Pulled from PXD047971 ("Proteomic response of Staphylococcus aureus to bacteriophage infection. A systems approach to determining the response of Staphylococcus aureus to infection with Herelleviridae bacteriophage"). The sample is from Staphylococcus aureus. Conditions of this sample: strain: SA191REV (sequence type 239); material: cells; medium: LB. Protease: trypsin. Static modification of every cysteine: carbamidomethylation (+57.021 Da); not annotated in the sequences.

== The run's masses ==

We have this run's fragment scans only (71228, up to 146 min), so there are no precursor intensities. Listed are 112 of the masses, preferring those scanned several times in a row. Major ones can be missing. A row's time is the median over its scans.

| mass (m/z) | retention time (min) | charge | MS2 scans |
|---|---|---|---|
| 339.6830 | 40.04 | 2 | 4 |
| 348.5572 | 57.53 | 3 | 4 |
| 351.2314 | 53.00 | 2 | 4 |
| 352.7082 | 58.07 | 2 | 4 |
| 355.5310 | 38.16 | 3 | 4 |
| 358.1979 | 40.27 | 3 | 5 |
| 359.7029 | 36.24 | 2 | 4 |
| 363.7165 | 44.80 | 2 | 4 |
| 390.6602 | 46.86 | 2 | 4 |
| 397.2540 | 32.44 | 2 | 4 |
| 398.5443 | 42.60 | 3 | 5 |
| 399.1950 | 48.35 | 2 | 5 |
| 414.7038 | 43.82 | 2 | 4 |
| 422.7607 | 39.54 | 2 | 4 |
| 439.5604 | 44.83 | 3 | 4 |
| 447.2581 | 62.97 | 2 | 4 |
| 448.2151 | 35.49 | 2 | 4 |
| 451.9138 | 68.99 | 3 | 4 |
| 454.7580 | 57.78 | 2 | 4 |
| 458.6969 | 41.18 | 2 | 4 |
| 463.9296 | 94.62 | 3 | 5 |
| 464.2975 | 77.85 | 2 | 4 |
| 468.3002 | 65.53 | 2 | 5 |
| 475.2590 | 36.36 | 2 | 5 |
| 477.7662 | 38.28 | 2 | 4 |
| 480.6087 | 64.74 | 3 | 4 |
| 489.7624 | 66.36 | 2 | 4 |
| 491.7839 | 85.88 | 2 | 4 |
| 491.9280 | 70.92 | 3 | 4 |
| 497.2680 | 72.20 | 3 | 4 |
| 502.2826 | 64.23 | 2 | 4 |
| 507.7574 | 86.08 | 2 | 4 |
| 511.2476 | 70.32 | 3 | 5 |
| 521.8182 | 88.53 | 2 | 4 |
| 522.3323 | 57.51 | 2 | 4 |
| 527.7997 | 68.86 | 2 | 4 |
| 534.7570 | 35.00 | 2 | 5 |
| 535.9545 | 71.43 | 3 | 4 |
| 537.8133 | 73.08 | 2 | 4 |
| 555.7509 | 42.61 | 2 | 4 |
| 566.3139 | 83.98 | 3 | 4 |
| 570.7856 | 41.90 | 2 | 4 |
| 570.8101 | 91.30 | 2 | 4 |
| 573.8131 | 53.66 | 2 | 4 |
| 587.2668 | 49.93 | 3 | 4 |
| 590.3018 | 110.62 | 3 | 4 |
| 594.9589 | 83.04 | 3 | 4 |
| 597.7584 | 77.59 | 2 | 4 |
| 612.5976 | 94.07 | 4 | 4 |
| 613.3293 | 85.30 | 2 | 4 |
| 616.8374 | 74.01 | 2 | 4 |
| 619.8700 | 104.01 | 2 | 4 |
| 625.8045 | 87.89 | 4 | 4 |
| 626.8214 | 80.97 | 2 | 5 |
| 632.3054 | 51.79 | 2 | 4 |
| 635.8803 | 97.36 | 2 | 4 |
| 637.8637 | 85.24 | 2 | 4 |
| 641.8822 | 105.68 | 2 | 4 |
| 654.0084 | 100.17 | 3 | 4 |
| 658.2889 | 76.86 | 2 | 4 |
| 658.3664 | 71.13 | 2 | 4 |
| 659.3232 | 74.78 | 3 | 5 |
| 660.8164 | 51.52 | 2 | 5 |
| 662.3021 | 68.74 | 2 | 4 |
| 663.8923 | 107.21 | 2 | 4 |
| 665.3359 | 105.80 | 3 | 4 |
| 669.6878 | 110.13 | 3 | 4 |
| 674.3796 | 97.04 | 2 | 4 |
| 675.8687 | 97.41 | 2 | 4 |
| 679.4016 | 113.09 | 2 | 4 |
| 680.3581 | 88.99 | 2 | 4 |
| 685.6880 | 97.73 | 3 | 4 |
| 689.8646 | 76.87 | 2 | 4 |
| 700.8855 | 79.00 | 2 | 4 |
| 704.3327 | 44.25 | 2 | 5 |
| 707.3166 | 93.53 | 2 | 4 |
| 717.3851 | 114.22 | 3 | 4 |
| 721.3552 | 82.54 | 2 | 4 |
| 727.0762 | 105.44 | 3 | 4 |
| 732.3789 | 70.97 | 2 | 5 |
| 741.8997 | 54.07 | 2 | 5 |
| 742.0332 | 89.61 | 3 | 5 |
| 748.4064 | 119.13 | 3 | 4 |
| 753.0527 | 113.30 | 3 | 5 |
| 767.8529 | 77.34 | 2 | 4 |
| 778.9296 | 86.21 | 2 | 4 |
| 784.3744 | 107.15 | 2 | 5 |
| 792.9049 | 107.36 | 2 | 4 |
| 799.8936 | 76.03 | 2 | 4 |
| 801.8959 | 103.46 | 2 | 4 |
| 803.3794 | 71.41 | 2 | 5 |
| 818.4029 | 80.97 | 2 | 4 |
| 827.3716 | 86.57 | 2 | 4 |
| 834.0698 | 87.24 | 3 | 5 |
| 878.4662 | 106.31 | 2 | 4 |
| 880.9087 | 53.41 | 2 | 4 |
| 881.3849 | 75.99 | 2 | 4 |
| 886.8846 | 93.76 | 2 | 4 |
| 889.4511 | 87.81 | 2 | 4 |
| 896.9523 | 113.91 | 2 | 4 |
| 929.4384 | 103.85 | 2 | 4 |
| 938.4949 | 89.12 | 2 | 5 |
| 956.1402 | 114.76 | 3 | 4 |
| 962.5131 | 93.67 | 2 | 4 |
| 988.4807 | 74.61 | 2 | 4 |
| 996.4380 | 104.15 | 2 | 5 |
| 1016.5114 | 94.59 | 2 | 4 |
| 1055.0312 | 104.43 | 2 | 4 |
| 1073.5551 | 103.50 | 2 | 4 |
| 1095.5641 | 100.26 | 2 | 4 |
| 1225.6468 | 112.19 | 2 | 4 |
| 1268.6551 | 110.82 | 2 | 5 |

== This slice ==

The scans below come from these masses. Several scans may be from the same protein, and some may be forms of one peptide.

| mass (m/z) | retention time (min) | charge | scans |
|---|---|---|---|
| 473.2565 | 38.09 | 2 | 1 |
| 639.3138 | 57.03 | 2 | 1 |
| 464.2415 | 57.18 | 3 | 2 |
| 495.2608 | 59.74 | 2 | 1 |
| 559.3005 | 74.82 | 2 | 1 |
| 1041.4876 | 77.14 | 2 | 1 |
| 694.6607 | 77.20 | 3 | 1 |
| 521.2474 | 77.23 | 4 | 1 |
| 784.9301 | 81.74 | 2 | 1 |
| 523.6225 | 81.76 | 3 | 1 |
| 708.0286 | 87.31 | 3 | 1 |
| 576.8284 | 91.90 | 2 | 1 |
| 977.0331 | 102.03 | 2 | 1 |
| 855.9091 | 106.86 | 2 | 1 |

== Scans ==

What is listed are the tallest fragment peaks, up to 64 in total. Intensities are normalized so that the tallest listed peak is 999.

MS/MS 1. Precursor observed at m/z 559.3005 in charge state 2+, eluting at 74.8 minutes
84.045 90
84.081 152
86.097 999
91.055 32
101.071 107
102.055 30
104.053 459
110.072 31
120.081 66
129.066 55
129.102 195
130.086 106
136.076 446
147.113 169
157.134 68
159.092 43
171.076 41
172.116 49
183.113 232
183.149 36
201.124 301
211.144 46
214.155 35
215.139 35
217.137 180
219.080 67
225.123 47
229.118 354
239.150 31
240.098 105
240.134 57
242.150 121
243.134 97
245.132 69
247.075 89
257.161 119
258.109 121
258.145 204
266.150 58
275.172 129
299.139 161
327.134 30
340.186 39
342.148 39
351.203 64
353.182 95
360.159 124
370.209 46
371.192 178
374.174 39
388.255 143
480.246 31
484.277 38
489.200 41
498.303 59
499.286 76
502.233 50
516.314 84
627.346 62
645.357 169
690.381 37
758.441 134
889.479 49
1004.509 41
Candidates: {"LDMLEQLQK": "secure"}
Protein: NADPH-dependent oxidoreductase (nfrA, Q99WJ6)
What each peak is:
86.097 → L/I immonium
104.053 → M immonium
229.118 → b2
201.124 → a2
258.145 → y2-17
129.102 → y1-18
217.137 → int ML-28
371.192 → int LEQ
645.357 → y5
147.113 → y1
84.081 → K-17 immonium
388.255 → y3
758.441 → y6
275.172 → y2
360.159 → b3
258.109 → int EQ
242.150 → int QL
257.161 → y2-18
101.071 → Q immonium
130.086 → y1-17
240.098 → int EQ-18
243.134 → int LE
353.182 → int LEQ-18
84.045 → E-18 immonium
247.075 → int DM
516.314 → y4
499.286 → y4-17
245.132 → int ML
219.080 → int DM-28
627.346 → y5-18
498.303 → y4-18
502.233 → int MLEQ
889.479 → y7
225.123 → int LE-18
370.209 → int QLQ
489.200 → int DMLE
1004.509 → y8
374.174 → int MLE
342.148 → b3-18
484.277 → int LEQL
215.139 → int LE-28
214.155 → int QL-28
102.055 → E immonium

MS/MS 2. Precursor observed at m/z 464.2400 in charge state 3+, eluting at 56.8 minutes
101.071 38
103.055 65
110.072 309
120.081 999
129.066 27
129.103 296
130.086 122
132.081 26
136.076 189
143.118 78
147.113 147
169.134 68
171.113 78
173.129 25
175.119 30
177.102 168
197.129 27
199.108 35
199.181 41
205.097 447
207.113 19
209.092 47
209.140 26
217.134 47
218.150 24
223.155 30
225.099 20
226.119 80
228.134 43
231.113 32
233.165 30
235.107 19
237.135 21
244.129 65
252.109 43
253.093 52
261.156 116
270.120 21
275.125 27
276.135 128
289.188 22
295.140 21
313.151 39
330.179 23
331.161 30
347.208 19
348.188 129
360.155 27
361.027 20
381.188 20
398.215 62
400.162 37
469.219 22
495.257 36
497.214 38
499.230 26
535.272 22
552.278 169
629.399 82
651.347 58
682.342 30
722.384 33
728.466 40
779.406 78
Candidates: {"LPFDHVFHHNK": "favoured"}
Protein: NADPH-dependent oxidoreductase (nfrA, Q99WJ6), if the peptide is right
What each peak is:
120.081 → F immonium
110.072 → H immonium
129.103 → y1-18
147.113 → y1
130.086 → y1-17
261.156 → y2
244.129 → y2-17
398.215 → y3
497.214 → int PFDH
400.162 → int FDH
682.342 → y5
360.155 → int PFD
499.230 → int FDHV
535.272 → y4
381.188 → y3-17

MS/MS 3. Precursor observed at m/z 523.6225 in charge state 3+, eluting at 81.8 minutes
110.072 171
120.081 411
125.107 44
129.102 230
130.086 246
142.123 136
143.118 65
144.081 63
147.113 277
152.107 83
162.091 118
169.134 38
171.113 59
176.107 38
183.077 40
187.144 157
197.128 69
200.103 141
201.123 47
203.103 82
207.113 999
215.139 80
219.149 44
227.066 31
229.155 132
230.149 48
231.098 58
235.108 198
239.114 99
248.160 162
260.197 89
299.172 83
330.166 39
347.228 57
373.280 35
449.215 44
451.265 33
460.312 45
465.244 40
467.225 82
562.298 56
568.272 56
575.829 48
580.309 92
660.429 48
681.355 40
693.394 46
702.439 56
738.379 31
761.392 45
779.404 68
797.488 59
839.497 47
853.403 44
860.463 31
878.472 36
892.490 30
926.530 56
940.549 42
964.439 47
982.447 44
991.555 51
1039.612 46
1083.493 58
Candidates: {"LTEDGLTHTLDIIK": "secure"}
Protein: Manganese transport regulator (BN1321_150074, A0A0U1MF84)
What each peak is:
147.113 → y1
130.086 → y1-17
129.102 → y1-18
110.072 → H immonium
187.144 → y3^2+
260.197 → y2
467.225 → int HTLD
215.139 → b2
197.128 → b2-18
702.439 → y6
839.497 → y7
940.549 → y8
330.166 → int TLD
373.280 → y3

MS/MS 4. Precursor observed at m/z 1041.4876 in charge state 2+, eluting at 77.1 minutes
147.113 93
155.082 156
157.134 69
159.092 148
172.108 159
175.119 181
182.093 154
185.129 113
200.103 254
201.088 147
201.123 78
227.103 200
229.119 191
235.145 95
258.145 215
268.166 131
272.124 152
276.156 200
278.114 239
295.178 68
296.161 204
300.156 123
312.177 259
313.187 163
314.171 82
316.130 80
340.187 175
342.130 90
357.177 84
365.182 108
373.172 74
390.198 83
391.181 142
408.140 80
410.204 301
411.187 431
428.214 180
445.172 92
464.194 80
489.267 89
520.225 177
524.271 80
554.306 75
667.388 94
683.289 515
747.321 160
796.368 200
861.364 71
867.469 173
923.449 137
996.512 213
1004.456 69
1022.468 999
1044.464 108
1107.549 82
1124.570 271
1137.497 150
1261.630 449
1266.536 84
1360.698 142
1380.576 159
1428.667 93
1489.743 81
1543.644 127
Candidates: {"YNWEEVHQEAEILEHR": "secure"}
Protein: Manganese transport regulator (BN1321_150074, A0A0U1MF84)
What each peak is:
1261.630 → y10
1124.570 → y9
312.177 → y2
278.114 → b2
996.512 → y8
296.161 → int AEI-18
175.119 → y1
867.469 → y7
159.092 → W immonium
1360.698 → y11
667.388 → y5
445.172 → int WEE
1107.549 → y9-17
314.171 → int AEI
1489.743 → y12
464.194 → b3
554.306 → y4
Probable second peptide in the scan: QAIDLYNEDPEIYEDEK, 2+, precursor 1042.47. Ions: y1 147.113, b2 200.103, y2 276.156, b3 313.187, y3 391.181, b4 428.214, y4 520.225, y5 683.289, y6 796.368, y8 1022.468, y9 1137.497, y10 1266.536, y11 1380.576, y12 1543.644

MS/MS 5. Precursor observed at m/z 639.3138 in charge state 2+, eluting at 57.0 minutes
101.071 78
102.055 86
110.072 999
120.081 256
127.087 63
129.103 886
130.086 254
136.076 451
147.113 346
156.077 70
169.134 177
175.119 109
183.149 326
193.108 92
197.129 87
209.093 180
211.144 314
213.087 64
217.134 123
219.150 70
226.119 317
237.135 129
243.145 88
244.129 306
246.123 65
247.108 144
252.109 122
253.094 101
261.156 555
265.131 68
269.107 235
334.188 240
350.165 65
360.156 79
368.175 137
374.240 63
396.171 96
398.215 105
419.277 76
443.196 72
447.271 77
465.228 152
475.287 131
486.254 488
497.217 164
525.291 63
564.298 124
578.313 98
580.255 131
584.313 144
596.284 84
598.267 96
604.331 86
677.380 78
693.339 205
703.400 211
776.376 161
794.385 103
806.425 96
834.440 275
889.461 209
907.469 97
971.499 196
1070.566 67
Candidates: {"PFDHVFHHNK": "secure"}
Protein: NADPH-dependent oxidoreductase (nfrA, Q99WJ6)
What each peak is:
110.072 → H immonium
129.103 → y1-18
261.156 → y2
147.113 → y1
244.129 → y2-17
120.081 → F immonium
130.086 → y1-17
497.217 → b4
217.134 → a2
398.215 → y3
243.145 → y2-18
596.284 → b5
360.156 → b3

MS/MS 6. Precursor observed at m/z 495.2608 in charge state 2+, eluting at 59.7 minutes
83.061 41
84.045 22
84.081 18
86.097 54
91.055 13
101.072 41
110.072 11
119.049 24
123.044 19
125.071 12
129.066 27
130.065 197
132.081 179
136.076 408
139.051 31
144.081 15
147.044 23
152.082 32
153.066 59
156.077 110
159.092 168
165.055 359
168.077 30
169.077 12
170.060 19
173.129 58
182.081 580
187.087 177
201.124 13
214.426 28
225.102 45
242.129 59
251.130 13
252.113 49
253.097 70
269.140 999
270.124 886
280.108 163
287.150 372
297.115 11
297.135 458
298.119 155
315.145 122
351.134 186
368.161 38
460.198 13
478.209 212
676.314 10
Candidates: no reliable match

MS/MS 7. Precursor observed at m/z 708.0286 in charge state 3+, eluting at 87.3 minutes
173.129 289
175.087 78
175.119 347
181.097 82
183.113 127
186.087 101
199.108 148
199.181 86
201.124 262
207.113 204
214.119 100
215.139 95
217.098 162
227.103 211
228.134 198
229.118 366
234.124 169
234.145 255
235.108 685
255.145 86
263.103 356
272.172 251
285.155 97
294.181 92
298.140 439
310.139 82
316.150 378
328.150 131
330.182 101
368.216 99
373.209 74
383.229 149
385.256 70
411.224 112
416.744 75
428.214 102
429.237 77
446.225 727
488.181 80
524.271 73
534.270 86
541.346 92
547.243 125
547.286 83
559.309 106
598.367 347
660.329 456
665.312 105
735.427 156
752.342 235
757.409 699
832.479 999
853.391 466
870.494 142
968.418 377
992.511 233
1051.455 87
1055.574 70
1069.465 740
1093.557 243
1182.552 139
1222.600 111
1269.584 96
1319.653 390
Candidates: {"LDSLLNFPETCPHGGVIPR": "secure"}
Protein: Manganese transport regulator (BN1321_150074, A0A0U1MF84)
What each peak is:
832.479 → y8
660.329 → y12^2+
298.140 → b3-18
1319.653 → y12
316.150 → b3
229.118 → b2
598.367 → y6
175.119 → y1
201.124 → a2
272.172 → y2
1093.557 → y10
992.511 → y9
735.427 → y7
328.150 → int PET
411.224 → b4-18
1222.600 → y11
214.119 → int GGV
368.216 → y7^2+
541.346 → y5
255.145 → y2-17
547.286 → y10^2+
310.139 → int PET-18
488.181 → int PETC
429.237 → b4
416.744 → y8^2+
385.256 → y3
Probable second peptide in the scan: FSITDTSMMLDR, 2+, precursor 708.83. Ions: b2 235.108, y4 534.270, b6 665.312, b7 752.342, y7 853.391, y8 968.418, y9 1069.465, y10 1182.552, y11 1269.584

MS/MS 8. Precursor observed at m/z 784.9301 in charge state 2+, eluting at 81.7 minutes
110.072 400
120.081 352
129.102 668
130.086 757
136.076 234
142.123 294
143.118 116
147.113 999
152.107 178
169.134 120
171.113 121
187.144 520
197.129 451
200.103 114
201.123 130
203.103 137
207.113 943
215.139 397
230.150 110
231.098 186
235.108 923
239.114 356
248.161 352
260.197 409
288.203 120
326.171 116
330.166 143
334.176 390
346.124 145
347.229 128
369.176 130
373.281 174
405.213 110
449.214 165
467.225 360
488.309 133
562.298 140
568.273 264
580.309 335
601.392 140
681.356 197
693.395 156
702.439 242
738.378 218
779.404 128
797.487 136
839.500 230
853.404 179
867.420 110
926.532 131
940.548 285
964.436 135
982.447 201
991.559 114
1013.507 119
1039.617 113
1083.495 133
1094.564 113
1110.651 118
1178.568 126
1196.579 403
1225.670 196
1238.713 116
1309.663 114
Same neutral mass as scan 3, at another charge and at about the same time. Shared peaks include that scan's b2, y1, y2, y3, y6, y7 and y8.
Candidates: {"LTEDGLTHTLDIIK": "secure"}
Protein: Manganese transport regulator (BN1321_150074, A0A0U1MF84)
What each peak is:
147.113 → y1
130.086 → y1-17
129.102 → y1-18
187.144 → a2
197.129 → b2-18
260.197 → y2
1196.579 → b11
110.072 → H immonium
215.139 → b2
467.225 → int HTLD
940.548 → y8
702.439 → y6
839.500 → y7
1225.670 → y11
373.281 → y3
346.124 → int TED
330.166 → int TLD
601.392 → y5
488.309 → y4
1178.568 → b11-18
1110.651 → y10
326.171 → b3-18
1309.663 → b12
867.420 → b8

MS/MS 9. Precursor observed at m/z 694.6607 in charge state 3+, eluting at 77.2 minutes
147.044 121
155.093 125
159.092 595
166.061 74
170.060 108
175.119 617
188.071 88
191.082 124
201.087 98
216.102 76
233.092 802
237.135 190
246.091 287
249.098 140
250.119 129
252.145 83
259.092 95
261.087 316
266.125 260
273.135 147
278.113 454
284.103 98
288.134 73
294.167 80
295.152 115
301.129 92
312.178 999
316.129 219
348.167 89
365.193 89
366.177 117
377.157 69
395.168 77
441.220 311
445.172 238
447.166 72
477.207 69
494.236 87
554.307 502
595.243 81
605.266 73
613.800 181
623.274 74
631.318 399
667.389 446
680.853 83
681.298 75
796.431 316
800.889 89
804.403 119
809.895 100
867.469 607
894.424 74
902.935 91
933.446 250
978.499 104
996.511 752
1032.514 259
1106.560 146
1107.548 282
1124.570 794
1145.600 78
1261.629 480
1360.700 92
Same neutral mass as scan 4, at another charge and at about the same time. Shared peaks include scan 4's y2, y4, y5, y7, y8, y9, y10 and y11.
Candidates: {"YNWEEVHQEAEILEHR": "secure"}
Protein: Manganese transport regulator (BN1321_150074, A0A0U1MF84)
What each peak is:
312.178 → y2
1124.570 → y9
996.511 → y8
175.119 → y1
867.469 → y7
159.092 → W immonium
554.307 → y4
1261.629 → y10
278.113 → b2
667.389 → y5
631.318 → y10^2+
796.431 → y6
261.087 → b2-17
441.220 → y3
1107.548 → y9-17
266.125 → int HQ
445.172 → int WEE
316.129 → int WE
237.135 → int VH
273.135 → int NW-28
1106.560 → y9-18
250.119 → a2
366.177 → int EVH
295.152 → y2-17
978.499 → y8-18
809.895 → y13^2+
201.087 → int EA
259.092 → int EE
1360.700 → y11
301.129 → int NW
902.935 → y14^2+
365.193 → int VHQ
800.889 → y13-18^2+
348.167 → int EVH-18
494.236 → int EVHQ
680.853 → y11^2+
294.167 → y2-18
395.168 → int HQE
894.424 → y14-17^2+
288.134 → int WE-28
447.166 → b3-17
377.157 → int HQE-18

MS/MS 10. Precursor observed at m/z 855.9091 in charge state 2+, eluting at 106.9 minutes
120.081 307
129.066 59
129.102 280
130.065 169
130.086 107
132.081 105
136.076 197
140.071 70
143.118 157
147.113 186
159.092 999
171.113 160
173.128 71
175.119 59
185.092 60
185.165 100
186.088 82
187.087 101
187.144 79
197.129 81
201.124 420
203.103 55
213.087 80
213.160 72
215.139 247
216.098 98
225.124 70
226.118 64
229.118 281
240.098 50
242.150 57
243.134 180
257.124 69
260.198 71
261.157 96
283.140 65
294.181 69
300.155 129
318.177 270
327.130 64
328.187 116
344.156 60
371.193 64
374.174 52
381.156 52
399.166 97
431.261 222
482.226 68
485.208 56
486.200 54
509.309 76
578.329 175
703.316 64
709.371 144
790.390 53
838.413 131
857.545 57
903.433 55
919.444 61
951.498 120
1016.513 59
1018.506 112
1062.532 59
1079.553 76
Candidates: {"ETWSQQIEMFLGNK": "secure"}
Protein: NADPH-dependent oxidoreductase (nfrA, Q99WJ6)
What each peak is:
159.092 → W immonium
120.081 → F immonium
129.102 → y1-18
318.177 → y3
431.261 → y4
147.113 → y1
578.329 → y5
709.371 → y6
838.413 → y7
951.498 → y8
130.086 → y1-17
399.166 → b3-18
261.157 → y2
213.087 → b2-18
1079.553 → y9
371.193 → int QIE
344.156 → int SQQ
1062.532 → y9-17
203.103 → a2
486.200 → b4-18
374.174 → int IEM

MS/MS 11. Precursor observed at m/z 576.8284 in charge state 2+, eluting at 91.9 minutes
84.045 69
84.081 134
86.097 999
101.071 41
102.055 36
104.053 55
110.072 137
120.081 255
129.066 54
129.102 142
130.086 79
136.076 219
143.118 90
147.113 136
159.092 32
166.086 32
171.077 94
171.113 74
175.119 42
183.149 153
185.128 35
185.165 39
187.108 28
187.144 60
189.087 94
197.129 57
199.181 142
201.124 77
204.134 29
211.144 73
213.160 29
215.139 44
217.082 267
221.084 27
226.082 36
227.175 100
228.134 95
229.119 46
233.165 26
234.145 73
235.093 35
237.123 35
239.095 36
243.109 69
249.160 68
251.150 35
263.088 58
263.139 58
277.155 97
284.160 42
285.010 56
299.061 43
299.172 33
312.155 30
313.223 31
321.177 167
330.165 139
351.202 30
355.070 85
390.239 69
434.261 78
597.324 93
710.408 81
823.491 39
Candidates: {"TDLLIYLSSK": "secure"}
Protein: Manganese transport regulator (BN1321_150074, A0A0U1MF84)
What each peak is:
86.097 → L/I immonium
217.082 → b2
136.076 → Y immonium
321.177 → y3
129.102 → y1-18
199.181 → int LL-28
330.165 → b3
147.113 → y1
84.081 → K-17 immonium
227.175 → int LL
277.155 → int IY
189.087 → a2
597.324 → y5
710.408 → y6
130.086 → y1-17
434.261 → y4
201.124 → int LS
234.145 → y2
390.239 → int LIY
249.160 → int IY-28
229.119 → int DL
823.491 → y7
312.155 → b3-18

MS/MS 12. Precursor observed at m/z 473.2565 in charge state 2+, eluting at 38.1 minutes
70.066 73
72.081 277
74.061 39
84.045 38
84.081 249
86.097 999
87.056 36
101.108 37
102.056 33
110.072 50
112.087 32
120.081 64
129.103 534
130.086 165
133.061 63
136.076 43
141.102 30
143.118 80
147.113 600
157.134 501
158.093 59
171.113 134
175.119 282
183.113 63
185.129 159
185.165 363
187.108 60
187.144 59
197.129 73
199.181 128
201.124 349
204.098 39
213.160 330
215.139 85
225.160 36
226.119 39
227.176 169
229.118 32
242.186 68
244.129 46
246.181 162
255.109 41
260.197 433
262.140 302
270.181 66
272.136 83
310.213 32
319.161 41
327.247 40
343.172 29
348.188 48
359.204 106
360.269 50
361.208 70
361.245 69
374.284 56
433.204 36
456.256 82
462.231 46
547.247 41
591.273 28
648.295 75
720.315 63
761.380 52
Candidates: {"AILTNNGDK": "probable"}
Protein: Manganese transport regulator (BN1321_150074, A0A0U1MF84)
What each peak is:
86.097 → L/I immonium
147.113 → y1
129.103 → y1-18
157.134 → a2
262.140 → y2
84.081 → K-17 immonium
130.086 → y1-17
185.129 → b2
648.295 → y6
761.380 → y7
244.129 → y2-18
547.247 → y5
319.161 → y3
74.061 → T immonium
101.108 → K immonium
87.056 → N immonium
433.204 → y4

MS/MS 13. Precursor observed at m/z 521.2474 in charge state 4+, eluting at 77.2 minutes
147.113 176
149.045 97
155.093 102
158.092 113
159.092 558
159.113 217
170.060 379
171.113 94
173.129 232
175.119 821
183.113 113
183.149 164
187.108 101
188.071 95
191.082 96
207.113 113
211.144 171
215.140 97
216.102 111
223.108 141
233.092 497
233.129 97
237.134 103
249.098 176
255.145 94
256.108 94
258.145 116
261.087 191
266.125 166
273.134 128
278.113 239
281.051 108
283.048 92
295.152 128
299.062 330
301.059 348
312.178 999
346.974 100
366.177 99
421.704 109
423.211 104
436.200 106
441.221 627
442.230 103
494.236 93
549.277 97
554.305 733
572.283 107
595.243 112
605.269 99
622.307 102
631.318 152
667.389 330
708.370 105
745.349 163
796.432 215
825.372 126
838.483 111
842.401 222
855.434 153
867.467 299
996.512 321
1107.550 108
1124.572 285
Same neutral mass as scan 4, in a different charge state and at about the same time. Shared peaks include scan 4's b2, y1, y2, y4, y5, y7, y8 and y9.
Candidates: {"YNWEEVHQEAEILEHR": "secure"}
Protein: Manganese transport regulator (BN1321_150074, A0A0U1MF84)
What each peak is:
312.178 → y2
175.119 → y1
554.305 → y4
441.221 → y3
159.092 → W immonium
667.389 → y5
996.512 → y8
867.467 → y7
1124.572 → y9
278.113 → b2
796.432 → y6
261.087 → b2-17
266.125 → int HQ
631.318 → y10^2+
295.152 → y2-17
158.092 → y1-17
1107.550 → y9-17
436.200 → a3
423.211 → y3-18
237.134 → int VH
622.307 → y10-18^2+
366.177 → int EVH
494.236 → int EVHQ

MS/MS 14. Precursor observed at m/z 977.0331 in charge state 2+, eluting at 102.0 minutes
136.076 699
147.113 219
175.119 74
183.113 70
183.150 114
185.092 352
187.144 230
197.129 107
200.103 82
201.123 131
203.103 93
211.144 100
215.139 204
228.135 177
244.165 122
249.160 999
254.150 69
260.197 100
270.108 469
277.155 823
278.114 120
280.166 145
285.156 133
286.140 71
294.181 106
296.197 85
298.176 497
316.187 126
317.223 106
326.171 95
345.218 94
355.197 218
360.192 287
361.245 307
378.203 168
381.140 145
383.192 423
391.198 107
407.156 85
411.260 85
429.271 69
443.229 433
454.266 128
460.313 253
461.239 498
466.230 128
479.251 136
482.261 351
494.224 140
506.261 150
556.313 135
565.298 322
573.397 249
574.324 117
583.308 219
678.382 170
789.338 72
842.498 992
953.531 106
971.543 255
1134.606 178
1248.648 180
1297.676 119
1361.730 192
Candidates: {"YITTILNYEPGDIVTIK": "secure"}
Protein: Manganese transport regulator (BN1321_150074, A0A0U1MF84)
What each peak is:
249.160 → a2
842.498 → y8
277.155 → b2
136.076 → Y immonium
461.239 → b4-18
298.176 → int ITT-18
270.108 → int PGD
383.192 → int PGDI
185.092 → int TT-18
482.261 → int PGDIV
361.245 → y3
360.192 → b3-18
971.543 → y9
460.313 → y4
573.397 → y5
187.144 → int IT-28
147.113 → y1
583.308 → int PGDIVT
215.139 → int IT
1361.730 → y12
1248.648 → y11
1134.606 → y10
228.135 → int LN
378.203 → b3
479.251 → b4
201.123 → int VT
316.187 → int ITT
278.114 → int NY
574.324 → b5-18
197.129 → int IT-18
391.198 → int LNY
953.531 → y9-18
260.197 → y2
203.103 → int TT
407.156 → int NYE
286.140 → int GDI
183.113 → int VT-18
429.271 → int ITTI

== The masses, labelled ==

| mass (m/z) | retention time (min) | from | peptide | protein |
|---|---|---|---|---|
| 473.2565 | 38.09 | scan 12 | AILTNNGDK | Manganese transport regulator (A0A0U1MF84) |
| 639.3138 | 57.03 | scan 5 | PFDHVFHHNK | nfrA |
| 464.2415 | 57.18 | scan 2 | LPFDHVFHHNK (uncertain) | nfrA, if the peptide is right |
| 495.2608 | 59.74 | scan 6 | not assigned | - |
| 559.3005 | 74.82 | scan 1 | LDMLEQLQK | nfrA |
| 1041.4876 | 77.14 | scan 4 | YNWEEVHQEAEILEHR | Manganese transport regulator (A0A0U1MF84) |
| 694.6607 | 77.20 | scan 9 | YNWEEVHQEAEILEHR | Manganese transport regulator (A0A0U1MF84) |
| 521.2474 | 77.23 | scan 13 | YNWEEVHQEAEILEHR | Manganese transport regulator (A0A0U1MF84) |
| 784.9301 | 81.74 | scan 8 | LTEDGLTHTLDIIK | Manganese transport regulator (A0A0U1MF84) |
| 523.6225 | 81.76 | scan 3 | LTEDGLTHTLDIIK | Manganese transport regulator (A0A0U1MF84) |
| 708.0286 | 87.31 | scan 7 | LDSLLNFPETCPHGGVIPR | Manganese transport regulator (A0A0U1MF84) |
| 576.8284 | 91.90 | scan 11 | TDLLIYLSSK | Manganese transport regulator (A0A0U1MF84) |
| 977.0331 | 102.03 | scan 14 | YITTILNYEPGDIVTIK | Manganese transport regulator (A0A0U1MF84) |
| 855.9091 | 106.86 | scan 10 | ETWSQQIEMFLGNK | nfrA |

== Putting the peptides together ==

- Scans 1, 5 and 10: 3 peptides of NADPH-dependent oxidoreductase (nfrA, Q99WJ6). These scans cover residues 179-188, 221-234 and 237-245 of its 251 residues. Scan 2 may belong here too.
- Scans 3, 4, 7, 8, 9, 11, 12, 13 and 14: 6 peptides of Manganese transport regulator (BN1321_150074, A0A0U1MF84). These scans cover residues 12-20, 62-75, 90-105, 114-132, 140-156 and 162-171 of its 214 residues.